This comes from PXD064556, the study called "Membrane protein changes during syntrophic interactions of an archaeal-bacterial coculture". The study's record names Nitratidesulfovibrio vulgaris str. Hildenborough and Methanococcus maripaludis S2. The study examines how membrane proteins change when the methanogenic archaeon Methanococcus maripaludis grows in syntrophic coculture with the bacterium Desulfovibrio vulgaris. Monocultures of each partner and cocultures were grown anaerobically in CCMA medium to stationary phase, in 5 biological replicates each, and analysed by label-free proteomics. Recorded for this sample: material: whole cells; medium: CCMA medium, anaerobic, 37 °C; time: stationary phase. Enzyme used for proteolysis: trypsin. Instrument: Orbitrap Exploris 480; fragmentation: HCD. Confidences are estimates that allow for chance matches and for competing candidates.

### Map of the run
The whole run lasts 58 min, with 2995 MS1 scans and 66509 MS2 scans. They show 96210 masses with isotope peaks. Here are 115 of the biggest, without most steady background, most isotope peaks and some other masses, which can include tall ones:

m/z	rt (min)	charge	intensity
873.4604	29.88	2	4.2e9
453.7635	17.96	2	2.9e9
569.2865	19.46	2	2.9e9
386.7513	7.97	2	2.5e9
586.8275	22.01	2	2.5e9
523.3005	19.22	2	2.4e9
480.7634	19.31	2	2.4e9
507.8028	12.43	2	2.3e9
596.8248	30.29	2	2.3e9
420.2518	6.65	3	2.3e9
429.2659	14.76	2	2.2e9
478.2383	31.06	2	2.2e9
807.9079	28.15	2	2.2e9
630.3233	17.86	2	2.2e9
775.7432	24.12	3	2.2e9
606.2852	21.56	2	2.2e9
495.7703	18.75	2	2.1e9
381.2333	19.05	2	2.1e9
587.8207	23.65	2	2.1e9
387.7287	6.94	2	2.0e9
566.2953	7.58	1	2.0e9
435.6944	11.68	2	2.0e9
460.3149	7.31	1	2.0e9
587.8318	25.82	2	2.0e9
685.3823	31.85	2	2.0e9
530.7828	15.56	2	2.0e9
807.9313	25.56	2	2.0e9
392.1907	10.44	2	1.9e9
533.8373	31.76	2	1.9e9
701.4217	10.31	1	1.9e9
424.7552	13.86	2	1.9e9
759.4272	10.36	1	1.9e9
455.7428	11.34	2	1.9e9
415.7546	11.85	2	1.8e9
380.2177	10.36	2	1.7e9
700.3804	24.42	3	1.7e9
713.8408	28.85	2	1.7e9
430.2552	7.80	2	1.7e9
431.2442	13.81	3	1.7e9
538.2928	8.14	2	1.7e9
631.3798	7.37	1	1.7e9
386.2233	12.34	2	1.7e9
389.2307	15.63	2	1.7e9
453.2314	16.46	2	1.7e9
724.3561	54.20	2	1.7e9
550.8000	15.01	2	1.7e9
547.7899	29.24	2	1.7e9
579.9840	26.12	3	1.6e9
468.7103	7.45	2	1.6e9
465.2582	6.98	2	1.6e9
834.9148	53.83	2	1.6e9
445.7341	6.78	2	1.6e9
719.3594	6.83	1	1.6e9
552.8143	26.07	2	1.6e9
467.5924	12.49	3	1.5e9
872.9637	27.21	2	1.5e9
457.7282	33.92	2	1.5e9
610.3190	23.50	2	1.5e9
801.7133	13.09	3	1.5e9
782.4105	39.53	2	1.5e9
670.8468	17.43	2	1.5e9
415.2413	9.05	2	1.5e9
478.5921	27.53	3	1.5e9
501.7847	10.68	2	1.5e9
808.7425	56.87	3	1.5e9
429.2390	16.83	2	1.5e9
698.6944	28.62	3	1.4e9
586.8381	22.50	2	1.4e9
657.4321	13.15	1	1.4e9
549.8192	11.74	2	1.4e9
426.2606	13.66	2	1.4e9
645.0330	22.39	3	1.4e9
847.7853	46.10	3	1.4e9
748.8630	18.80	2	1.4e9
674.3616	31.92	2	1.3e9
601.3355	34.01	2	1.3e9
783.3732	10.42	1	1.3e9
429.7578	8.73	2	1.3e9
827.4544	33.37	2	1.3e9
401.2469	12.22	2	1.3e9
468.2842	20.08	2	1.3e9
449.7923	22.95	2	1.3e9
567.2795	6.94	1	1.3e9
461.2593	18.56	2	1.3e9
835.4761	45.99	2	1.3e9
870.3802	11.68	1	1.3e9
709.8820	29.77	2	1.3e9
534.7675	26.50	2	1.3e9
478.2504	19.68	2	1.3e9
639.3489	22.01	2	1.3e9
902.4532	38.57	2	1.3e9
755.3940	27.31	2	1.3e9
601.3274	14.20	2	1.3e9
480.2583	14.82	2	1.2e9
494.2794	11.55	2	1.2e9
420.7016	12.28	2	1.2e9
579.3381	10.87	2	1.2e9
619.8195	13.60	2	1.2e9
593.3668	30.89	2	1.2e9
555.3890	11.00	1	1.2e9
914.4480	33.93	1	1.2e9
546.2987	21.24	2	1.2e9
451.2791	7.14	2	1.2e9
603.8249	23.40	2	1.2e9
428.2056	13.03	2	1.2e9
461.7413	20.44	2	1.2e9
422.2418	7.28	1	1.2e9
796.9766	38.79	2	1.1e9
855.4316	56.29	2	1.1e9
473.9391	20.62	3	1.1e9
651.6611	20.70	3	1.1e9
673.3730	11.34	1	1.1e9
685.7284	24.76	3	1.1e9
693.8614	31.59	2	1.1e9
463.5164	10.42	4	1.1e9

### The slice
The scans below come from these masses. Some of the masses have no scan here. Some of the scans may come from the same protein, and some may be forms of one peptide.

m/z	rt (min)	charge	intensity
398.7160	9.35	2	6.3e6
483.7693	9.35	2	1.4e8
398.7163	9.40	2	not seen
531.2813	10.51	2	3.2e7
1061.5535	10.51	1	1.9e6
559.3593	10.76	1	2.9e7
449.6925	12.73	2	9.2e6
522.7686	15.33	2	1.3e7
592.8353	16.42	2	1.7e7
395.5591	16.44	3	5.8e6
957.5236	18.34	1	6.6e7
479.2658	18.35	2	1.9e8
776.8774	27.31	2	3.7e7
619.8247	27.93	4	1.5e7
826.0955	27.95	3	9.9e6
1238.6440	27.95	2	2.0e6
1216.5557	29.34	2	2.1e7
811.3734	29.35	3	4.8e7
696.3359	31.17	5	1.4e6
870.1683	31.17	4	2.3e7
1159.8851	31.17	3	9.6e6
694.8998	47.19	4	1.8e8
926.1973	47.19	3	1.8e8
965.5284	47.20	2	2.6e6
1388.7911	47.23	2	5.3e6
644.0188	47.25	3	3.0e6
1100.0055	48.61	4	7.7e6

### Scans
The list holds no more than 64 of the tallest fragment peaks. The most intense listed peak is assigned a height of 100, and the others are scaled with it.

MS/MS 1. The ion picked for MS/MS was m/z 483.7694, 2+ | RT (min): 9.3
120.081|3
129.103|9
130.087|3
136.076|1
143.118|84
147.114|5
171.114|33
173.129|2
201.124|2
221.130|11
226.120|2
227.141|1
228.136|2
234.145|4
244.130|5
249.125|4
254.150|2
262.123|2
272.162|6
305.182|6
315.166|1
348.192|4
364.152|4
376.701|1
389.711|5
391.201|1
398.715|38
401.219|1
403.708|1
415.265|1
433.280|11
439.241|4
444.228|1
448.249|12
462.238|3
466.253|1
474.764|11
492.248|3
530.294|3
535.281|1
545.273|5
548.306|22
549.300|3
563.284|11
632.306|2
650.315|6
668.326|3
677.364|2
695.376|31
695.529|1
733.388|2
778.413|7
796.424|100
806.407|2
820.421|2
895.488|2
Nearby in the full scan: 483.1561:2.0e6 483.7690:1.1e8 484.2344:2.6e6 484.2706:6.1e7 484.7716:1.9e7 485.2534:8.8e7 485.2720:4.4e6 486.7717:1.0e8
Peaks accounted for: 120.081 is Imm-F, 129.103 is y1-H2O, 130.087 is y1-NH3, 143.118 is a2, 147.114 is y1, 171.114 is b2, 173.129 is internal VT-CO, 201.124 is internal VT, 221.130 is internal TF-CO, 234.145 is y2, 244.130 is internal DK, 249.125 is internal TF, 254.150 is b3-H2O, 272.162 is b3, 305.182 is y3, 315.166 is internal DKA, 348.192 is y6++, 364.152 is internal TFD, 389.711 is y7-H2O++, 391.201 is internal FDK, 398.715 is y7++, 401.219 is b4-H2O, 415.265 is y4-H2O, 433.280 is y4, 439.241 is y8-H2O++, 448.249 is y8++, 462.238 is internal FDKA, 474.764 is parent-H2O++, 492.248 is internal TFDK, 530.294 is y5-H2O, 548.306 is y5, 677.364 is y6-H2O, 695.376 is y6, 733.388 is b7, 778.413 is y7-H2O, 796.424 is y7, 820.421 is b8, 895.488 is y8
Match: AVTFDKASK
Conf.: very high

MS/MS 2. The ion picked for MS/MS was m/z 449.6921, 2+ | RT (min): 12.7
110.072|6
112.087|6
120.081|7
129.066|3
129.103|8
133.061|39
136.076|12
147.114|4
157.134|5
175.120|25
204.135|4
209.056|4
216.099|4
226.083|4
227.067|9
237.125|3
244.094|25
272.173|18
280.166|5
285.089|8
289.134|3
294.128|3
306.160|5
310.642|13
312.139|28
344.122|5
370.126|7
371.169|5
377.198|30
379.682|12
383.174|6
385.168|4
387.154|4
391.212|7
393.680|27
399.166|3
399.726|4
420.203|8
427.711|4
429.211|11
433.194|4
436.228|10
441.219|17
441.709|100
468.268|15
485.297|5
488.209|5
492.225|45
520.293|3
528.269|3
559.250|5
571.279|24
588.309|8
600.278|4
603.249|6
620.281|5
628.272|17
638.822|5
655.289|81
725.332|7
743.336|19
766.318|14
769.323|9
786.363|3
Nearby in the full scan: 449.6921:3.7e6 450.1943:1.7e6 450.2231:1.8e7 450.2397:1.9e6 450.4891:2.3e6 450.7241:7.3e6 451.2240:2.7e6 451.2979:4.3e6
Peaks accounted for: 112.087 is Imm-R-NH3, 136.076 is Imm-Y, 175.120 is y1, 216.099 is a2, 226.083 is b2-H2O, 227.067 is b2-NH3, 244.094 is b2, 289.134 is y2-NH3, 306.160 is y2, 377.198 is y3, 383.174 is y6-H2O++, 492.225 is y4, 655.289 is y5, 766.318 is y6-NH3
Match: DQYDAMR
Conf.: high

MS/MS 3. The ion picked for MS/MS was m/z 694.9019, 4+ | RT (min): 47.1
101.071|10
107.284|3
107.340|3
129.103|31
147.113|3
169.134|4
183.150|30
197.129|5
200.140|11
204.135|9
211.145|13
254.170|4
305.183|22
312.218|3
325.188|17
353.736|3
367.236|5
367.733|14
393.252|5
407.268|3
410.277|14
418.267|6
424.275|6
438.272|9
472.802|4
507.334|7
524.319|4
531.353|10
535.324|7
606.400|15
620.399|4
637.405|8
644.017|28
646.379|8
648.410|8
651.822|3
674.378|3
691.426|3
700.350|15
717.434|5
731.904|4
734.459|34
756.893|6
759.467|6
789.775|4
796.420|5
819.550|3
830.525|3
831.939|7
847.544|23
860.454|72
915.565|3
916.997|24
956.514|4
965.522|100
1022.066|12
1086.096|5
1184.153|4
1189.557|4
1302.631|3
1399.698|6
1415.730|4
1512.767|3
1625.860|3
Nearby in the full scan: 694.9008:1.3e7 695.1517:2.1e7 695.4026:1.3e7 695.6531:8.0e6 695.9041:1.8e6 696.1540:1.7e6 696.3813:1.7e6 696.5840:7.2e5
Peaks accounted for: 101.071 is Imm-Q, 129.103 is y1-H2O, 147.113 is y1, 183.150 is internal PI-CO, 197.129 is b4-NH3++, 200.140 is b2, 204.135 is y2, 211.145 is internal PI, 254.170 is b5++, 305.183 is y3, 325.188 is internal PVQ, 367.733 is b7++, 393.252 is b4-NH3, 407.268 is internal PIPV, 410.277 is b4, 418.267 is y4, 424.275 is b8++, 438.272 is internal IPVQ, 472.802 is b9++, 507.334 is b5, 531.353 is y5, 535.324 is internal PIPVQ, 606.400 is b6, 644.017 is y18+++, 646.379 is y6, 648.410 is internal PIPVQL, 717.434 is b7-NH3, 731.904 is y13++, 734.459 is b7, 759.467 is y7, 789.775 is y22+++, 796.420 is y14++, 819.550 is a8, 830.525 is b8-NH3, 831.939 is y15++, 847.544 is b8, 860.454 is y16++, 916.997 is y17++, 956.514 is y18-H2O++, 965.522 is y18++, 1022.066 is y19++, 1086.096 is y20++, 1184.153 is y22++
Match: AKPIPVQLPIGAEDRFEGVIDLITGK
Conf.: very high

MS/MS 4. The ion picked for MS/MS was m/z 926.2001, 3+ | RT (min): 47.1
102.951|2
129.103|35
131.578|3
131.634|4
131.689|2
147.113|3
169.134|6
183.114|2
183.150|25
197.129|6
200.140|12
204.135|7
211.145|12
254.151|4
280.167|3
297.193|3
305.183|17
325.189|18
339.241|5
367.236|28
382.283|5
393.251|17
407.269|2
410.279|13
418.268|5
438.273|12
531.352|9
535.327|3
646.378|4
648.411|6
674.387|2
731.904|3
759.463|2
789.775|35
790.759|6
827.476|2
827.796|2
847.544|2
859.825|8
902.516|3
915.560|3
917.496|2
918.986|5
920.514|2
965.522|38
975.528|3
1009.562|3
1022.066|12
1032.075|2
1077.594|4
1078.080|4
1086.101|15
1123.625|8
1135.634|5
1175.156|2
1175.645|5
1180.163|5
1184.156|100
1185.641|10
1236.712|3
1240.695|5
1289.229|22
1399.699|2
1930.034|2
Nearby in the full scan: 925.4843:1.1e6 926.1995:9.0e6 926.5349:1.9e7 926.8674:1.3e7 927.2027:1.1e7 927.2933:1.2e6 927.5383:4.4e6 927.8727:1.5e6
Same neutral mass as scan 3, at another charge and at about the same time. Recurring here: scan 3's y5, y6, y7, y13++, y18++, y19++, y20++ and y22++.
Peaks accounted for: 129.103 is y1-H2O, 147.113 is y1, 183.114 is b2-NH3, 183.150 is internal PI-CO, 197.129 is b4-NH3++, 200.140 is b2, 204.135 is y2, 211.145 is internal PI, 280.167 is b3-NH3, 297.193 is b3, 305.183 is y3, 325.189 is internal PVQ, 339.241 is internal KPI, 382.283 is a4, 393.251 is b4-NH3, 407.269 is internal PIPV, 410.279 is b4, 418.268 is y4, 438.273 is internal IPVQ, 531.352 is y5, 535.327 is internal PIPVQ, 646.378 is y6, 648.411 is internal PIPVQL, 674.387 is y12++, 731.904 is y13++, 759.463 is y7, 847.544 is b8, 859.825 is y24+++, 902.516 is y25+++, 915.560 is y9, 920.514 is parent-NH3+++, 965.522 is y18++, 1009.562 is b19++, 1022.066 is y19++, 1086.101 is y20++, 1123.625 is b21++, 1135.634 is y21++, 1175.156 is y22-H2O++, 1175.645 is y22-NH3++, 1180.163 is b22++, 1184.156 is y22++, 1236.712 is b23++, 1240.695 is y23++, 1289.229 is y24++, 1930.034 is y18
Match: AKPIPVQLPIGAEDRFEGVIDLITGK
Conf.: very high

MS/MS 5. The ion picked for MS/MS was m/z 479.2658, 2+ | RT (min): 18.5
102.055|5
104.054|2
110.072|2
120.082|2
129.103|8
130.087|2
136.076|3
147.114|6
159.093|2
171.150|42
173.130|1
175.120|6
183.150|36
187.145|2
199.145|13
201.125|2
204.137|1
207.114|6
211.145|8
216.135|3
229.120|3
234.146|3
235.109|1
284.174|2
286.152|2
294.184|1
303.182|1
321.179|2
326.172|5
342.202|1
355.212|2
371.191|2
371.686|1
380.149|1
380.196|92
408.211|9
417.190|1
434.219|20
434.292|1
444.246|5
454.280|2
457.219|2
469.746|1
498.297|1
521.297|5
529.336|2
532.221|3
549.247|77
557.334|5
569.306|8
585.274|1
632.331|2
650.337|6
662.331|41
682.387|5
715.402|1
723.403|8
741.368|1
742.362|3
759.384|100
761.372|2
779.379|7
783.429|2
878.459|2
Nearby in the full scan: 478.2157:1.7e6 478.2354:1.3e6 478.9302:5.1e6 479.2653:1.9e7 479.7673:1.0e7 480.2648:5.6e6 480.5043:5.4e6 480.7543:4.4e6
Peaks accounted for: 104.054 is Imm-M, 171.150 is a2, 175.120 is y1, 183.150 is internal PI-CO, 199.145 is b2, 201.125 is internal ID-CO, 211.145 is internal PI, 229.120 is internal ID, 286.152 is y2-NH3, 303.182 is y2, 326.172 is internal PID, 371.191 is y6-H2O++, 371.686 is y6-NH3++, 380.196 is y6++, 417.190 is y3-NH3, 434.219 is y3, 532.221 is y4-NH3, 549.247 is y4, 585.274 is internal PIDMQ, 662.331 is y5, 741.368 is y6-H2O, 742.362 is y6-NH3, 759.384 is y6
Match: VVPIDMQR
Conf.: very high
Another precursor seems to contribute: SKEVIVEEISSSK, charge 3, m/z 478.93; its peaks: 147.114 is y1, 216.135 is b2, 234.146 is y2, 321.179 is y3, 408.211 is y4, 444.246 is b4, 521.297 is y5, 557.334 is b5, 650.337 is y6, 779.379 is y7

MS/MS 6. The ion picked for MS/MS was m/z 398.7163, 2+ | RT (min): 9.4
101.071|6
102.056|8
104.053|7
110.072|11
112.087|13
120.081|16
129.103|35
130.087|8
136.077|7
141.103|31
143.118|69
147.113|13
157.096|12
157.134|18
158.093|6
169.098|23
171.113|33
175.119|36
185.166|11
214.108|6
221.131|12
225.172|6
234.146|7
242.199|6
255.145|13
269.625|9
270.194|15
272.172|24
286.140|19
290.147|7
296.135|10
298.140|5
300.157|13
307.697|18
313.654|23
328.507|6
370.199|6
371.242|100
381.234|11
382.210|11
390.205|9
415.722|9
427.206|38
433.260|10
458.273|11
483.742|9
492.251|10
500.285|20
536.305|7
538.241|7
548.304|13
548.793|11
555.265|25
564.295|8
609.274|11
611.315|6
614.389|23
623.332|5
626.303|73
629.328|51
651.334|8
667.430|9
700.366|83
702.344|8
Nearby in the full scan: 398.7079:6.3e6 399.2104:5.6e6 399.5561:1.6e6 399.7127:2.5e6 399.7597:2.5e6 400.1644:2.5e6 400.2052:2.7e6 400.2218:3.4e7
Relative to scan 1, the neutral mass is about 170.11 Da lighter. Recurring here: that scan's y1, y2 and y5.
Peaks accounted for: 120.081 is Imm-F, 129.103 is y1-H2O, 130.087 is y1-NH3, 147.113 is y1, 221.131 is a2, 234.146 is y2, 390.205 is parent-NH3++, 492.251 is b4, 548.304 is y5
Match: TFDKASK
Conf.: low

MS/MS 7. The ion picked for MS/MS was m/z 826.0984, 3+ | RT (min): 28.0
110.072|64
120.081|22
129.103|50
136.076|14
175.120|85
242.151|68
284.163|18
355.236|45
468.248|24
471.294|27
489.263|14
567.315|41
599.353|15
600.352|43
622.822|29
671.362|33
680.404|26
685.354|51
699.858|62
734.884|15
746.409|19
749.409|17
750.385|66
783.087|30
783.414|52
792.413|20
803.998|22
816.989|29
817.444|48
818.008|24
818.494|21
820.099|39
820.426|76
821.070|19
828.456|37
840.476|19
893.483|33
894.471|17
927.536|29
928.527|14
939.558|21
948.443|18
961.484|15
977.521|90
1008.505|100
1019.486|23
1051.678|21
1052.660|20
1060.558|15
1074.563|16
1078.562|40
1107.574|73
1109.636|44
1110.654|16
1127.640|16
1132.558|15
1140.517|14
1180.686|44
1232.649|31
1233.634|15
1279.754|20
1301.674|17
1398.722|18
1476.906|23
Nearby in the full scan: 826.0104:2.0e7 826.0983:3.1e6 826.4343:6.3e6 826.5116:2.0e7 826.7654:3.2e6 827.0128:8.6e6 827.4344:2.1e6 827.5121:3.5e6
Peaks accounted for: 110.072 is Imm-H, 120.081 is Imm-F, 175.120 is y1, 489.263 is b8++, 622.822 is y10++, 685.354 is b12++, 699.858 is y12++, 734.884 is b13++, 746.409 is y6, 749.409 is b6, 750.385 is y13++, 792.413 is b14++, 820.099 is parent-H2O+++, 820.426 is parent-NH3+++, 893.483 is y7, 977.521 is b8, 1008.505 is y8, 1060.558 is b9-H2O, 1078.562 is b9, 1107.574 is y9, 1232.649 is b11, 1301.674 is y11, 1398.722 is y12
Match: EHRVNIIDTPGHVDFTIEVER
Conf.: very high

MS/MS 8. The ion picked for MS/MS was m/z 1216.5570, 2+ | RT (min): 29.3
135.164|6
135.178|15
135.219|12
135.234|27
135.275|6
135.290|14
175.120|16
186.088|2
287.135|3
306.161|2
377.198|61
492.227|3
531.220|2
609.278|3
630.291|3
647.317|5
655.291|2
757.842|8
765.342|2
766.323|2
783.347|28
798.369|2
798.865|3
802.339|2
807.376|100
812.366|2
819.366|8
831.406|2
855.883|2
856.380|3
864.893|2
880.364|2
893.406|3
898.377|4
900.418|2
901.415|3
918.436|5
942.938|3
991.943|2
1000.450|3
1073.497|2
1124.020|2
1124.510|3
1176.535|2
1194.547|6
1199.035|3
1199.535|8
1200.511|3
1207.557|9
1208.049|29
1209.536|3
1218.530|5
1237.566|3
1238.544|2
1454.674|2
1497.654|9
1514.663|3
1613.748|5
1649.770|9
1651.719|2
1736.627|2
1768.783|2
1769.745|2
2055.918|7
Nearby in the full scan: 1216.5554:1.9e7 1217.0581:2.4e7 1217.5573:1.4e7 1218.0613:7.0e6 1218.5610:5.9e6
Compared with scan 2, the neutral mass is about 1533.73 Da heavier. Shared peaks include scan 2's y1, y2, y3, y4 and y5.
Peaks accounted for: 175.120 is y1, 186.088 is b2, 287.135 is b3, 306.161 is y2, 377.198 is y3, 492.227 is y4, 531.220 is b5-NH3, 630.291 is b6-NH3, 647.317 is b6, 655.291 is y5, 757.842 is y12++, 765.342 is y6-H2O, 766.323 is y6-NH3, 783.347 is y6, 798.369 is y13-H2O++, 798.865 is y13-NH3++, 802.339 is b8-NH3, 807.376 is y13++, 819.366 is b8, 855.883 is y14-H2O++, 856.380 is y14-NH3++, 864.893 is y14++, 880.364 is y7-H2O, 893.406 is y15++, 898.377 is y7, 900.418 is b9-H2O, 901.415 is b9-NH3, 918.436 is b9, 942.938 is y16++, 1073.497 is y18++, 1124.020 is y19++, 1199.535 is y9-H2O, 1200.511 is y9-NH3, 1207.557 is parent-H2O++, 1208.049 is parent-NH3++, 1497.654 is y12-NH3, 1514.663 is y12, 1613.748 is y13, 1649.770 is b15, 1768.783 is y15-NH3, 2055.918 is b18
Match: GQTFNVGDVPAEYRDQYDAMR
Conf.: very high

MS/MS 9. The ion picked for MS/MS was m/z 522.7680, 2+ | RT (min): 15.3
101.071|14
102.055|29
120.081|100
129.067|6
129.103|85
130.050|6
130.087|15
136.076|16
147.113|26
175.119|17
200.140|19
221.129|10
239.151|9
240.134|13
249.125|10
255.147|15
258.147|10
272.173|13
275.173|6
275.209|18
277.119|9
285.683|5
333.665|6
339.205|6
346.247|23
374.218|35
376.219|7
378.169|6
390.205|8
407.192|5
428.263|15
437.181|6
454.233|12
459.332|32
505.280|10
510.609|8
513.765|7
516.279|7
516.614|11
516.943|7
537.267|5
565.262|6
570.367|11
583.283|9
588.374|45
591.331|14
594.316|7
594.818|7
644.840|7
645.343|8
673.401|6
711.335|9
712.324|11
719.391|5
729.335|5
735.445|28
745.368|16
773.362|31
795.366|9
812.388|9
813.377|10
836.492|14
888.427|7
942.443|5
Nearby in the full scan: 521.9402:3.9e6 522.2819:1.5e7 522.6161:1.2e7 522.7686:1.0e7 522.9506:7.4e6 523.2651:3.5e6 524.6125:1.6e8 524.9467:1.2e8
Peaks accounted for: 101.071 is Imm-Q, 136.076 is Imm-Y, 175.119 is y1, 255.147 is y2-NH3, 272.173 is y2, 374.218 is y6++, 428.263 is y4, 437.181 is b4-NH3, 513.765 is parent-H2O++, 591.331 is y5, 745.368 is a7, 773.362 is b7
Match: [-17.0265]-QADRYGVPR
Conf.: very high
Another precursor seems to contribute: QKVDEETFEIAKK, charge 3, m/z 522.28; its peaks: 147.113 is y1, 275.209 is y2, 346.247 is y3, 459.332 is y4, 588.374 is y5, 735.445 is y6, 836.492 is y7

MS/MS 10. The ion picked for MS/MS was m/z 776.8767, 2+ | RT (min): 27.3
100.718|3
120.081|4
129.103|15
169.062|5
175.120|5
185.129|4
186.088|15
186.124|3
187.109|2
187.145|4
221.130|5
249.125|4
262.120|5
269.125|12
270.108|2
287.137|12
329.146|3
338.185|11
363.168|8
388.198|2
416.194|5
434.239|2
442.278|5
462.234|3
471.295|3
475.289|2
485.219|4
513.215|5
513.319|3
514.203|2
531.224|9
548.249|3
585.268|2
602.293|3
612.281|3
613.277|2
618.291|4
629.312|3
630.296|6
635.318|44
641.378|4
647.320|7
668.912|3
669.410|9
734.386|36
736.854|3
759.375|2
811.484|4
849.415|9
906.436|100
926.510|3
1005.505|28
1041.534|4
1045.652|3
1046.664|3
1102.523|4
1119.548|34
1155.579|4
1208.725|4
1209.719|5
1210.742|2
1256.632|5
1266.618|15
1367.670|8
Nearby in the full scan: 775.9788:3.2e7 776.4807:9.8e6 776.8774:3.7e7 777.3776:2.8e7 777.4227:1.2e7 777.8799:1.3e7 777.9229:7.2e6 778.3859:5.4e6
Relative to scan 8, the neutral mass is about 879.36 Da lighter. The peaks in common include that scan's b2, b3, b6 and y1. Shifted by that mass: that scan's y13 to 734.386 (y6 here).
Peaks accounted for: 120.081 is Imm-F, 169.062 is b2-NH3, 175.120 is y1, 186.088 is b2, 221.130 is internal TF-CO, 249.125 is internal TF, 262.120 is internal FN, 269.125 is b3-H2O, 270.108 is b3-NH3, 287.137 is b3, 338.185 is y2, 363.168 is internal TFN, 416.194 is b4-H2O, 462.234 is internal TFNV, 531.224 is b5-NH3, 548.249 is b5, 618.291 is y5-NH3, 629.312 is b6-H2O, 630.296 is b6-NH3, 635.318 is y5, 647.320 is b6, 734.386 is y6, 849.415 is y7, 906.436 is y8, 1005.505 is y9, 1102.523 is y10-NH3, 1119.548 is y10, 1266.618 is y11, 1367.670 is y12
Match: GQTFNVGDVPAEYR
Conf.: very high
Another precursor seems to contribute: IALTNDDGIQAPGLR, charge 2, m/z 777.43; its peaks: 185.129 is b2, 442.278 is y4, 513.319 is y5, 641.378 is y6, 811.484 is y8, 926.510 is y9, 1041.534 is b10, 1155.579 is y11, 1256.632 is y12

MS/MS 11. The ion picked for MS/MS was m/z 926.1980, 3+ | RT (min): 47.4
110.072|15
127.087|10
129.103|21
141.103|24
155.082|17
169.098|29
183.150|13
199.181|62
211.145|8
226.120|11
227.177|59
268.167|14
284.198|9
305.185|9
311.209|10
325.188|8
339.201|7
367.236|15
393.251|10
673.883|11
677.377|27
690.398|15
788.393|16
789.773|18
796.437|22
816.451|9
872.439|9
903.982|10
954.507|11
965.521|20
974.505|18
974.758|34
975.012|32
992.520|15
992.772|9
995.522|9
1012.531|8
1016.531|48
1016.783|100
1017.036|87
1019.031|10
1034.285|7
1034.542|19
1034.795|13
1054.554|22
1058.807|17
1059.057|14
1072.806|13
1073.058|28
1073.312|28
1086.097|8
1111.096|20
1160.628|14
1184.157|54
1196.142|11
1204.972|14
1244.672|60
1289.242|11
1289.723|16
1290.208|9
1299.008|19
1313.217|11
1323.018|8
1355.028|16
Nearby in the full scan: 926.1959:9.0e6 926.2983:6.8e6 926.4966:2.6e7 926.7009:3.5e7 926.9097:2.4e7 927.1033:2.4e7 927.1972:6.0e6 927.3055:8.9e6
Same precursor as scan 4 and at about the same time. Recurring here: that scan's y3, y18++, y20++ and y22++.
Peaks accounted for: 129.103 is y1-H2O, 305.185 is y3, 393.251 is b4-NH3, 965.521 is y18++, 1086.097 is y20++, 1184.157 is y22++
Match: AKPIPVQLPIGAEDRFEGVIDLITGK
Conf.: low

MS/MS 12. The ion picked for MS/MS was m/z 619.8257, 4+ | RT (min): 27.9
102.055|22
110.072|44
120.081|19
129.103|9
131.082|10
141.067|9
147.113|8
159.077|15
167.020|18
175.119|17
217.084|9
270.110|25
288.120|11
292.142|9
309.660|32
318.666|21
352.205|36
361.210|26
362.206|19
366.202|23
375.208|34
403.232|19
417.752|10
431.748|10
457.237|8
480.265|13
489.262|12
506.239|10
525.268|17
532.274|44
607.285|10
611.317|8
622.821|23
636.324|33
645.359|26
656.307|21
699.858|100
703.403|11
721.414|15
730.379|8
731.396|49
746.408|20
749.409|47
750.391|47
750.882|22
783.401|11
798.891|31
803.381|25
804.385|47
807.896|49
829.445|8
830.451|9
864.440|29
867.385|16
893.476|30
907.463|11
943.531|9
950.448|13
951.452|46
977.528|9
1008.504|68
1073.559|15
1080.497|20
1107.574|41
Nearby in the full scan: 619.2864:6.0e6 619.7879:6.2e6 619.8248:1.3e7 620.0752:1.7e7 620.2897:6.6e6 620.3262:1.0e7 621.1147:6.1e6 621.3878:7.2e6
Same neutral mass as scan 7, in a different charge state and at about the same time. Recurring here: that scan's b8++, y1, y6, y7, y8, y9, y10++ and y12++.
Peaks accounted for: 102.055 is a1, 110.072 is Imm-H, 120.081 is Imm-F, 175.119 is y1, 217.084 is internal DT, 292.142 is internal PGH, 309.660 is b5-H2O++, 318.666 is b5++, 366.202 is b6-H2O++, 375.208 is b6++, 403.232 is y3, 431.748 is b7++, 457.237 is b12+++, 489.262 is b8++, 506.239 is internal PGHVD, 532.274 is y4, 611.317 is b16+++, 622.821 is y10++, 636.324 is b5, 645.359 is y5, 699.858 is y12++, 721.414 is a6, 731.396 is b6-H2O, 746.408 is y6, 749.409 is b6, 783.401 is b14-H2O++, 798.891 is y14-H2O++, 807.896 is y14++, 864.440 is y15++, 893.476 is y7, 907.463 is b16-H2O++, 977.528 is b8, 1008.504 is y8, 1107.574 is y9
Match: EHRVNIIDTPGHVDFTIEVER
Conf.: very high
Another precursor seems to contribute: ASEFFMYSQK, charge 2, m/z 619.29; its peaks: 147.113 is y1, 159.077 is b2, 288.120 is b3, 362.206 is y3, 525.268 is y4, 656.307 is y5, 803.381 is y6, 950.448 is y7

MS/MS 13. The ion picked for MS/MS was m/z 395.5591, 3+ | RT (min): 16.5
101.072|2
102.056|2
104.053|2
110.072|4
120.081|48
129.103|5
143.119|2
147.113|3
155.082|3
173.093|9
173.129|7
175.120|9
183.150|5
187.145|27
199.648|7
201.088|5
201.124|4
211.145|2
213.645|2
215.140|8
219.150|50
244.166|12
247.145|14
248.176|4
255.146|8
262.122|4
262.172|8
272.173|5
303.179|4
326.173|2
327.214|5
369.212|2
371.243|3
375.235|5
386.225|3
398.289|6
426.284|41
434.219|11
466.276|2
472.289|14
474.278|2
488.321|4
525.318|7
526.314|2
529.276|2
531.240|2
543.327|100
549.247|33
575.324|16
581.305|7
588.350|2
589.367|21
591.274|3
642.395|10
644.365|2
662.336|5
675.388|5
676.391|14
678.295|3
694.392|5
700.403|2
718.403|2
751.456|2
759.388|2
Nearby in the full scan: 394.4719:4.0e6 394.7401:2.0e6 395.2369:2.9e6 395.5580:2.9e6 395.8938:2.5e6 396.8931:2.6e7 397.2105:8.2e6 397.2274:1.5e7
Relative to scan 5, the neutral mass is about 227.14 Da heavier. Shared peaks include that scan's y1, y2, y3, y4, y5 and y6. Moved by the same mass: scan 5's b2 to 426.284 (b4 here).
Peaks accounted for: 101.072 is Imm-Q, 104.053 is Imm-M, 175.120 is y1, 213.645 is b4++, 262.172 is b5++, 303.179 is y2, 326.173 is internal PID, 327.214 is b3, 398.289 is a4, 426.284 is b4, 434.219 is y3, 531.240 is y4-H2O, 549.247 is y4, 662.336 is y5, 751.456 is b7, 759.388 is y6
Match: ARVVPIDMQR
Conf.: very high

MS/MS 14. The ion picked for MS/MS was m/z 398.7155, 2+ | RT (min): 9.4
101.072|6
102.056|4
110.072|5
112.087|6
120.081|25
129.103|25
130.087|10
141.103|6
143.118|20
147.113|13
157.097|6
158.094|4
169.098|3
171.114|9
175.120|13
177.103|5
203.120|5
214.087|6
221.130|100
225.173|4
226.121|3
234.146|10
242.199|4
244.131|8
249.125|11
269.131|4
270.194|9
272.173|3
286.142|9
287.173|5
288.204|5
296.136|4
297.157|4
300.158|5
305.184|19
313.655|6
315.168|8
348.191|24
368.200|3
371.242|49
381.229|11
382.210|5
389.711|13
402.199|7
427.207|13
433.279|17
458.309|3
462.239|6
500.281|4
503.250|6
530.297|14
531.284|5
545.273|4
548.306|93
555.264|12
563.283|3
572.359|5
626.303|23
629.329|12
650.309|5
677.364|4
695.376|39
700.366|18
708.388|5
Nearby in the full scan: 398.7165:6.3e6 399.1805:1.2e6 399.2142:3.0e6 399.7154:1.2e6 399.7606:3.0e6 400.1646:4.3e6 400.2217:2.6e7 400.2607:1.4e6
Against scan 1, the neutral mass is about 170.11 Da lighter. The two peak together, so the shorter may have broken off the longer in the ion source. Shared peaks include that scan's y1, y2, y3, y4, y5, y6 and y6++. Moved by the same mass: scan 1's b7 to 563.283 (b5 here).
Peaks accounted for: 120.081 is Imm-F, 129.103 is y1-H2O, 130.087 is y1-NH3, 147.113 is y1, 221.130 is a2, 234.146 is y2, 244.131 is internal DK, 249.125 is b2, 287.173 is y3-H2O, 305.184 is y3, 315.168 is internal DKA, 348.191 is y6++, 389.711 is parent-H2O++, 402.199 is internal DKAS, 433.279 is y4, 462.239 is internal FDKA, 530.297 is y5-H2O, 531.284 is y5-NH3, 545.273 is b5-H2O, 548.306 is y5, 563.283 is b5, 677.364 is y6-H2O, 695.376 is y6
Match: TFDKASK
Conf.: very high

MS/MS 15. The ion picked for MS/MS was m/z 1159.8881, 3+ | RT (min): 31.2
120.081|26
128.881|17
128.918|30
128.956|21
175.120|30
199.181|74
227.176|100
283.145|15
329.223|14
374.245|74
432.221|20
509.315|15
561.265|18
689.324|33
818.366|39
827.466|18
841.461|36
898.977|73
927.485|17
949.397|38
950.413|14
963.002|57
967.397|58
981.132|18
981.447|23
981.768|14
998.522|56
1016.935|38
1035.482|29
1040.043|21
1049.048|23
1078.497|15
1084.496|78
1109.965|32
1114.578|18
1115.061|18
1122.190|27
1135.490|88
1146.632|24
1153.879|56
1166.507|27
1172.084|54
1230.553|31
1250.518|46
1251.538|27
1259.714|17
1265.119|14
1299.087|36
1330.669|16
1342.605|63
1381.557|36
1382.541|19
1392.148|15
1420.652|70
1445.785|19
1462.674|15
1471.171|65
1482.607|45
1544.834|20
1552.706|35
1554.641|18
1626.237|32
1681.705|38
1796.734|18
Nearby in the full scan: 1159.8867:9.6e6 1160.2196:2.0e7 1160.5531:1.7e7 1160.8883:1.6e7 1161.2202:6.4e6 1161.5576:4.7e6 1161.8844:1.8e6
Peaks accounted for: 120.081 is Imm-F, 175.120 is y1, 199.181 is a2, 227.176 is b2, 374.245 is b3, 432.221 is y3, 561.265 is y4, 689.324 is y5, 818.366 is y6, 841.461 is b15++, 898.977 is b16++, 927.485 is b17++, 963.002 is b18++, 967.397 is y16++, 998.522 is b19++, 1016.935 is y17++, 1040.043 is b20-H2O++, 1049.048 is b20++, 1084.496 is y28+++, 1109.965 is y19++, 1114.578 is b21++, 1122.190 is y29+++, 1135.490 is y8, 1146.632 is b10, 1153.879 is parent-H2O+++, 1166.507 is y20++, 1172.084 is b22++, 1230.553 is y21++, 1250.518 is y9, 1259.714 is b11, 1265.119 is b23++, 1299.087 is y22++, 1342.605 is y23++, 1381.557 is y10, 1392.148 is y24++, 1420.652 is y25++, 1445.785 is b13, 1471.171 is y26++, 1482.607 is y11, 1552.706 is y27++, 1626.237 is y28++, 1681.705 is y14, 1796.734 is y15
Match: ILFYTGVSHKIGEVHDGAATMDWMEQEQER
Conf.: very high

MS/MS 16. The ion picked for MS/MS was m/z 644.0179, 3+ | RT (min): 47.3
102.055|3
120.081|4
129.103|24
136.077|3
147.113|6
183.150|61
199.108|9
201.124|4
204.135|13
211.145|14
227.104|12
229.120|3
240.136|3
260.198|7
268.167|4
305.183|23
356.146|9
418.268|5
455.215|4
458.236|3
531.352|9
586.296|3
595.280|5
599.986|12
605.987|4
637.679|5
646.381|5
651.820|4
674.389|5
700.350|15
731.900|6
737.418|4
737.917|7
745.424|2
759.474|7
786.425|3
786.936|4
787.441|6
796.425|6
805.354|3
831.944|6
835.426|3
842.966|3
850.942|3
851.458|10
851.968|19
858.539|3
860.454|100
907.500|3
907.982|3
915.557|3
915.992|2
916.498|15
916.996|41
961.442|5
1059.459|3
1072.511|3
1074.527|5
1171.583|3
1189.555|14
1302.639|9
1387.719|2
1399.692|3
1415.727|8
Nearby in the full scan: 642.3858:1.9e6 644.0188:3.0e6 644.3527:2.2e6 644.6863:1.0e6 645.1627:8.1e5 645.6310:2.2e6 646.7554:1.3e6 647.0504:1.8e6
Against scan 4, the neutral mass is about 846.55 Da lighter. Shared peaks include scan 4's y2, y3, y4, y5, y6, y9, y12++ and y13++. Moved by the same mass, divided by the ion's charge: that scan's b19++ to 586.296 (b11++ here), b21++ to 700.350 (b13++ here).
Peaks accounted for: 102.055 is Imm-E, 120.081 is Imm-F, 129.103 is y1-H2O, 147.113 is y1, 183.150 is a2, 201.124 is y4-NH3++, 204.135 is y2, 211.145 is b2, 229.120 is internal ID, 268.167 is b3, 305.183 is y3, 418.268 is y4, 531.352 is y5, 586.296 is b11++, 646.381 is y6, 674.389 is y12++, 700.350 is b13++, 731.900 is y13++, 796.425 is y14++, 831.944 is y15++, 858.539 is y8, 860.454 is y16++, 907.982 is y17-H2O++, 915.557 is y9, 916.996 is y17++, 1072.511 is b10, 1171.583 is b11, 1399.692 is b13
Match: PIGAEDRFEGVIDLITGK
Conf.: very high

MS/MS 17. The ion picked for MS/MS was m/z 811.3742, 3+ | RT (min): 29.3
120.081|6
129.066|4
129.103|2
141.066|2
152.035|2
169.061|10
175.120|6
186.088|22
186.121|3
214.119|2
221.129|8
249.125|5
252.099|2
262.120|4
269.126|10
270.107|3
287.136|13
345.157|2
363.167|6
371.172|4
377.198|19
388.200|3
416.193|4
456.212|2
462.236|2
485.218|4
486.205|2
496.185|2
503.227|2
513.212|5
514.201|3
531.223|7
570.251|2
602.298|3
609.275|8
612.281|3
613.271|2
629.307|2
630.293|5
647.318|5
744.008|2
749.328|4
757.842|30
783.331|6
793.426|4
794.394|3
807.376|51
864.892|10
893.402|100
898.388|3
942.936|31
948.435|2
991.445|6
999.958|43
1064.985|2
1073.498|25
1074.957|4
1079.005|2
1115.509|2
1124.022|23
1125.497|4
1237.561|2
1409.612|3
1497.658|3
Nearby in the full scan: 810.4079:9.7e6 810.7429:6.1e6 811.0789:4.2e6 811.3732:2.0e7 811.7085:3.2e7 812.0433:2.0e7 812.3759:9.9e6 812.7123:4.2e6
Same neutral mass as scan 8, at another charge and at about the same time. Shared peaks include that scan's y3, y12++, y13++, y14++, y15++, y16++, y18++ and y19++.
Peaks accounted for: 120.081 is Imm-F, 169.061 is b2-NH3, 175.120 is y1, 186.088 is b2, 214.119 is internal NV, 221.129 is internal TF-CO, 249.125 is internal TF, 262.120 is internal FN, 269.126 is b3-H2O, 270.107 is b3-NH3, 287.136 is b3, 345.157 is internal TFN-H2O, 363.167 is internal TFN, 377.198 is y3, 416.193 is b4-H2O, 462.236 is internal TFNV, 531.223 is b5-NH3, 609.275 is y9++, 629.307 is b6-H2O, 630.293 is b6-NH3, 647.318 is b6, 749.328 is y12-NH3++, 757.842 is y12++, 807.376 is y13++, 864.892 is y14++, 893.402 is y15++, 942.936 is y16++, 991.445 is y17-NH3++, 999.958 is y17++, 1064.985 is y18-NH3++, 1073.498 is y18++, 1115.509 is y19-NH3++, 1124.022 is y19++, 1497.658 is y12-NH3
Match: GQTFNVGDVPAEYRDQYDAMR
Conf.: very high

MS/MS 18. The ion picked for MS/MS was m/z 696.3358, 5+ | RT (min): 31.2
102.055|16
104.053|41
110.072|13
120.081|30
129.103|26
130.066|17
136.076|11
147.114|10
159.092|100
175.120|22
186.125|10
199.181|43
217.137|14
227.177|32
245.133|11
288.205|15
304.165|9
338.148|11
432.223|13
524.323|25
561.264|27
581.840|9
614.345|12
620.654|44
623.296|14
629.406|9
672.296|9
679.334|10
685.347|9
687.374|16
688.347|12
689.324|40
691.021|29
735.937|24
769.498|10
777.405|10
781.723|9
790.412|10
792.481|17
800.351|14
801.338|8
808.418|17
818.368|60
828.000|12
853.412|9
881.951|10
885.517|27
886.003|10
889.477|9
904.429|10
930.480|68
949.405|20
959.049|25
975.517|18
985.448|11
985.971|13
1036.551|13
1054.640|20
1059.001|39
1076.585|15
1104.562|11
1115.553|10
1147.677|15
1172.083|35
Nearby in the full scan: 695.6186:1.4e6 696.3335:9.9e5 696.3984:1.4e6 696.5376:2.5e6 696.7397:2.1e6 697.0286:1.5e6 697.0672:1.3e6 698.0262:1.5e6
The same neutral mass as scan 15, at another charge and at about the same time. Recurring here: that scan's b2, b22++, y1, y3, y4, y5 and y6.
Peaks accounted for: 102.055 is Imm-E, 104.053 is Imm-M, 110.072 is Imm-H, 120.081 is Imm-F, 136.076 is Imm-Y, 159.092 is Imm-W, 175.120 is y1, 199.181 is a2, 227.177 is b2, 304.165 is y2, 432.223 is y3, 561.264 is y4, 672.296 is y5-NH3, 689.324 is y5, 781.723 is b22+++, 800.351 is y6-H2O, 801.338 is y6-NH3, 818.368 is y6, 949.405 is y7, 1172.083 is b22++
Match: ILFYTGVSHKIGEVHDGAATMDWMEQEQER
Conf.: high

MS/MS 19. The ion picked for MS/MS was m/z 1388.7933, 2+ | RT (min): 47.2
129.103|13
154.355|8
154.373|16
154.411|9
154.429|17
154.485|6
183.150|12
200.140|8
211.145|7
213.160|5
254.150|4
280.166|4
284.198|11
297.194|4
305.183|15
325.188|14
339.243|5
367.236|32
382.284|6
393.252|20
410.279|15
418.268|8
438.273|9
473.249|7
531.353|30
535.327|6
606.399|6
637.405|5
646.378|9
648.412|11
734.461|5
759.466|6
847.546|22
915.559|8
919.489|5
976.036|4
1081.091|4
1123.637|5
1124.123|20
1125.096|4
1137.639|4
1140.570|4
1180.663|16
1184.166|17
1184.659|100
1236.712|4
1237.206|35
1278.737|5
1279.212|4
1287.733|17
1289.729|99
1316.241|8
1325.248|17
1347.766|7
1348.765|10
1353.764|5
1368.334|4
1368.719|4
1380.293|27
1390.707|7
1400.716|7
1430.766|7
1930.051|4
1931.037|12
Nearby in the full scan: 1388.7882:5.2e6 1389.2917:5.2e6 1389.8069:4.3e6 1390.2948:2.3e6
Same neutral mass as scan 4, at another charge and at about the same time. The peaks in common include that scan's y3, y4, y5, y6, y7, y9, y18 and y22++.
Peaks accounted for: 129.103 is y1-H2O, 200.140 is b2, 280.166 is b3-NH3, 297.194 is b3, 305.183 is y3, 325.188 is internal PVQ, 339.243 is internal KPI, 382.284 is a4, 393.252 is b4-NH3, 410.279 is b4, 418.268 is y4, 438.273 is internal IPVQ, 531.353 is y5, 535.327 is internal PIPVQ, 606.399 is b6, 646.378 is y6, 648.412 is internal PIPVQL, 734.461 is b7, 759.466 is y7, 847.546 is b8, 915.559 is y9, 1184.166 is y22++, 1236.712 is b23++, 1347.766 is y12, 1348.765 is y12 13C, 1380.293 is parent-NH3++, 1930.051 is y18
Match: AKPIPVQLPIGAEDRFEGVIDLITGK
Conf.: very high

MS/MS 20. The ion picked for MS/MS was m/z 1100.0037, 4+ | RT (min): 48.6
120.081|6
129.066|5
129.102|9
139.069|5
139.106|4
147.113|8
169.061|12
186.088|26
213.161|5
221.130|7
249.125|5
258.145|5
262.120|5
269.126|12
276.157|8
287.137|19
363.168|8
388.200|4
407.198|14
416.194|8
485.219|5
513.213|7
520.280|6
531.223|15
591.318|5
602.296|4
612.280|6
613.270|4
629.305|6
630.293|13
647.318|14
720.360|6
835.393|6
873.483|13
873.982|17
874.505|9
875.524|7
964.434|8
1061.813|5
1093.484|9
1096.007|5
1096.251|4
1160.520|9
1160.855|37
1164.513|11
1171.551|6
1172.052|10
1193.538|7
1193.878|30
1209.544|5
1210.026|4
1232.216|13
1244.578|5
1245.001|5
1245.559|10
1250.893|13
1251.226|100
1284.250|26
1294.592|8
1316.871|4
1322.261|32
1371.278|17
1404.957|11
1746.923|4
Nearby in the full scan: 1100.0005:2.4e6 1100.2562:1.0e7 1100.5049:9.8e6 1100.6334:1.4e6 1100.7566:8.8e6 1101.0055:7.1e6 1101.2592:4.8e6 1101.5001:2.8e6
Relative to scan 17, the neutral mass is about 1964.88 Da heavier. Recurring here: scan 17's b2, b3 and b6.
Peaks accounted for: 120.081 is Imm-F, 129.102 is y1-H2O, 147.113 is y1, 169.061 is b2-NH3, 186.088 is b2, 258.145 is y2-H2O, 269.126 is b3-H2O, 276.157 is y2, 287.137 is b3, 363.168 is internal TFN, 407.198 is y3, 416.194 is b4-H2O, 520.280 is y4, 531.223 is b5-NH3, 591.318 is y5, 629.305 is b6-H2O, 630.293 is b6-NH3, 647.318 is b6, 720.360 is y6, 835.393 is y7, 964.434 is y8, 1093.484 is y9, 1160.520 is y29+++, 1164.513 is y10, 1171.551 is y20++, 1172.052 is y20++ 13C, 1193.538 is y30+++, 1193.878 is y30+++ 13C, 1245.559 is y11-H2O, 1250.893 is y32+++
Match: GQTFNVGDVPAEYRDQYDAMRFEMIEAVAEEDEALMEK
Conf.: high

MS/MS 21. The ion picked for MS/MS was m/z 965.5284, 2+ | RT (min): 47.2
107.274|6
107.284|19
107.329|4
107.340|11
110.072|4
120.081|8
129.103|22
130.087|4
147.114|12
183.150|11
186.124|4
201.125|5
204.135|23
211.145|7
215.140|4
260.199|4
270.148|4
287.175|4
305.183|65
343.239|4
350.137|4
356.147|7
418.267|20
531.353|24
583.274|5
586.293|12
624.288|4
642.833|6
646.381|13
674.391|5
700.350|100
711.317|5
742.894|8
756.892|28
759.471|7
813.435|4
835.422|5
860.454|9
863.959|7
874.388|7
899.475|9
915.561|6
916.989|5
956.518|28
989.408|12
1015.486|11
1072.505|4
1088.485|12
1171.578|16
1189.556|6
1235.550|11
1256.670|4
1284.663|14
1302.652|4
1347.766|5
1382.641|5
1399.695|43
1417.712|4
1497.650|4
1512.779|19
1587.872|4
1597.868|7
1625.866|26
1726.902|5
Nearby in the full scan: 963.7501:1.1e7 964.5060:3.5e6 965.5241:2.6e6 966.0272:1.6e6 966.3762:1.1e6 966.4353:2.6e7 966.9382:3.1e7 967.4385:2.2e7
Same neutral mass as scan 16, in a different charge state and at about the same time. The peaks in common include scan 16's y3, y4, y5, y6, y9, y12++, y16++ and y17++.
Peaks accounted for: 120.081 is Imm-F, 129.103 is y1-H2O, 130.087 is y1-NH3, 147.114 is y1, 183.150 is a2, 186.124 is y2-H2O, 204.135 is y2, 211.145 is b2, 215.140 is internal IT, 287.175 is y3-H2O, 305.183 is y3, 418.267 is y4, 531.353 is y5, 583.274 is b6, 586.293 is b11++, 642.833 is b12++, 646.381 is y6, 674.391 is y12++, 700.350 is b13++, 756.892 is b14++, 759.471 is y7, 813.435 is b15++, 860.454 is y16++, 863.959 is b16++, 915.561 is y9, 916.989 is y17++, 956.518 is parent-H2O++, 1015.486 is b9, 1072.505 is b10, 1171.578 is b11, 1256.670 is a12, 1284.663 is b12, 1347.766 is y12, 1399.695 is b13, 1512.779 is b14, 1597.868 is a15, 1625.866 is b15, 1726.902 is b16
Match: PIGAEDRFEGVIDLITGK
Conf.: very high

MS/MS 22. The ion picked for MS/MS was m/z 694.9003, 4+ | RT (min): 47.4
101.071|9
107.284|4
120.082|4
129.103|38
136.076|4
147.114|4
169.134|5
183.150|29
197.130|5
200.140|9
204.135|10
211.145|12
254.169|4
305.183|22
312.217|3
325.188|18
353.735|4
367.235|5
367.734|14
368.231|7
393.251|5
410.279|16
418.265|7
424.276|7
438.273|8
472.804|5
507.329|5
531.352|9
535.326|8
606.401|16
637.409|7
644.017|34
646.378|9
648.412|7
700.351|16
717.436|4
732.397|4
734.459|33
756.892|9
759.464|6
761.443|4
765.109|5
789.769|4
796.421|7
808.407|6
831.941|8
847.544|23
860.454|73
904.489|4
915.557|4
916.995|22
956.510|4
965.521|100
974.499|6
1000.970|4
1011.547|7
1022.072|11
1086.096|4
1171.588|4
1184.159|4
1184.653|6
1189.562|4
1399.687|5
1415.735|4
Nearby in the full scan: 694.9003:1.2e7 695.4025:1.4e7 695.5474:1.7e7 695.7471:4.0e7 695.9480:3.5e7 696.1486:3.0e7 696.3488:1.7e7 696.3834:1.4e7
The same neutral mass as scan 19, in a different charge state and at about the same time. Recurring here: that scan's b8, y3, y4, y5, y6, y7, y9 and y22++.
Peaks accounted for: 101.071 is Imm-Q, 120.082 is Imm-F, 129.103 is y1-H2O, 147.114 is y1, 183.150 is internal PI-CO, 197.130 is b4-NH3++, 200.140 is b2, 204.135 is y2, 211.145 is internal PI, 254.169 is b5++, 305.183 is y3, 325.188 is internal PVQ, 367.734 is b7++, 393.251 is b4-NH3, 410.279 is b4, 418.265 is y4, 424.276 is b8++, 438.273 is internal IPVQ, 472.804 is b9++, 507.329 is b5, 531.352 is y5, 535.326 is internal PIPVQ, 606.401 is b6, 644.017 is y18+++, 646.378 is y6, 648.412 is internal PIPVQL, 717.436 is b7-NH3, 734.459 is b7, 759.464 is y7, 789.769 is y22+++, 796.421 is y14++, 831.941 is y15++, 847.544 is b8, 860.454 is y16++, 915.557 is y9, 916.995 is y17++, 956.510 is y18-H2O++, 965.521 is y18++, 1022.072 is y19++, 1086.096 is y20++, 1184.159 is y22++, 1184.653 is y22++ 13C
Match: AKPIPVQLPIGAEDRFEGVIDLITGK
Conf.: very high

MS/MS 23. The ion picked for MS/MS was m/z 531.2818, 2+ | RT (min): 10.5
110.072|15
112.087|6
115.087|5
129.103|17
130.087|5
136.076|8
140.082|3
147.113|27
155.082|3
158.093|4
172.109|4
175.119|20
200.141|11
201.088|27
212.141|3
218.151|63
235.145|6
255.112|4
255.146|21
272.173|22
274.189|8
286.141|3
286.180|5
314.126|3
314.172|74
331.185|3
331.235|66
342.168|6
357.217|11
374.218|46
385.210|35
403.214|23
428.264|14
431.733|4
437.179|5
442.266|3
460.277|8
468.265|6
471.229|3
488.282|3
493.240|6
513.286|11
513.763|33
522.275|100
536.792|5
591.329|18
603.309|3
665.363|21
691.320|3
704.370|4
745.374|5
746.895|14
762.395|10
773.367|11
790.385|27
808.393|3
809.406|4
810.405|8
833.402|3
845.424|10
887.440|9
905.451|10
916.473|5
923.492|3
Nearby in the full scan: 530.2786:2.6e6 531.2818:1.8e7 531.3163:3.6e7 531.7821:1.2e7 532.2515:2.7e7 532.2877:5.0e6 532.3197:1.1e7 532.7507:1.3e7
Relative to scan 9, this peptide measures about 17.03 Da heavier. The peaks in common include that scan's y1, y2, y4, y5 and y6++. Shifted by that mass: that scan's b7 to 790.385.
Peaks accounted for: 112.087 is Imm-R-NH3, 136.076 is Imm-Y, 158.093 is y1-NH3, 172.109 is a2, 175.119 is y1, 255.146 is y2-NH3, 272.173 is y2, 374.218 is y6++, 428.264 is y4, 431.733 is y7++, 471.229 is b4, 522.275 is parent-H2O++, 591.329 is y5, 691.320 is b6, 762.395 is a7, 773.367 is b7-NH3, 790.385 is b7, 845.424 is y7-NH3, 887.440 is b8, 916.473 is y8-NH3
Match: QADRYGVPR
Conf.: very high

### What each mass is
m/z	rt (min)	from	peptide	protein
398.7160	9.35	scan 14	TFDKASK	fusA
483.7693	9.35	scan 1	AVTFDKASK	fusA
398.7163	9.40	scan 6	TFDKASK (uncertain)	fusA, if the peptide is right
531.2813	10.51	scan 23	QADRYGVPR	fusA
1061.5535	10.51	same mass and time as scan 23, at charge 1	QADRYGVPR	fusA
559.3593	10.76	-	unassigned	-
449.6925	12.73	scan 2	DQYDAMR	fusA
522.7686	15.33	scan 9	[-17.0265]-QADRYGVPR	fusA
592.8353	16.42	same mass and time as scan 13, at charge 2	ARVVPIDMQR	fusA
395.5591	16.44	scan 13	ARVVPIDMQR	fusA
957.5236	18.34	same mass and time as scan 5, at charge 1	VVPIDMQR	fusA
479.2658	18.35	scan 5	VVPIDMQR	fusA
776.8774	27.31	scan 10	GQTFNVGDVPAEYR	fusA
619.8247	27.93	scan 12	EHRVNIIDTPGHVDFTIEVER	fusA
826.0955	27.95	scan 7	EHRVNIIDTPGHVDFTIEVER	fusA
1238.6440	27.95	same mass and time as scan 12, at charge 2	EHRVNIIDTPGHVDFTIEVER	fusA
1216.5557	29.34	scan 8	GQTFNVGDVPAEYRDQYDAMR	fusA
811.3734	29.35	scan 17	GQTFNVGDVPAEYRDQYDAMR	fusA
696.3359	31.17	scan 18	ILFYTGVSHKIGEVHDGAATMDWMEQEQER	fusA
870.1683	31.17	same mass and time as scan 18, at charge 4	ILFYTGVSHKIGEVHDGAATMDWMEQEQER	fusA
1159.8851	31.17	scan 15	ILFYTGVSHKIGEVHDGAATMDWMEQEQER	fusA
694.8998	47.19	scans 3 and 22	AKPIPVQLPIGAEDRFEGVIDLITGK	fusA
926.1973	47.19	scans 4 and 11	AKPIPVQLPIGAEDRFEGVIDLITGK	fusA
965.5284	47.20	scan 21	PIGAEDRFEGVIDLITGK	fusA
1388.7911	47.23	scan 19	AKPIPVQLPIGAEDRFEGVIDLITGK	fusA
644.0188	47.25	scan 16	PIGAEDRFEGVIDLITGK	fusA
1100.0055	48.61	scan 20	GQTFNVGDVPAEYRDQYDAMRFEMIEAVAEEDEALMEK	fusA

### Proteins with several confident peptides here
- Scans 1, 2, 3, 4, 5, 7, 8, 9, 10, 12, 13, 14, 15, 16, 17, 18, 19, 20, 21, 22 and 23: 13 peptides of Elongation factor G (fusA, Q72CI3, Nitratidesulfovibrio vulgaris). These scans cover residues 2-11, 30-59, 74-94, 122-130 and 157-229 of its 691 residues. Scans 6 and 11 may belong here too.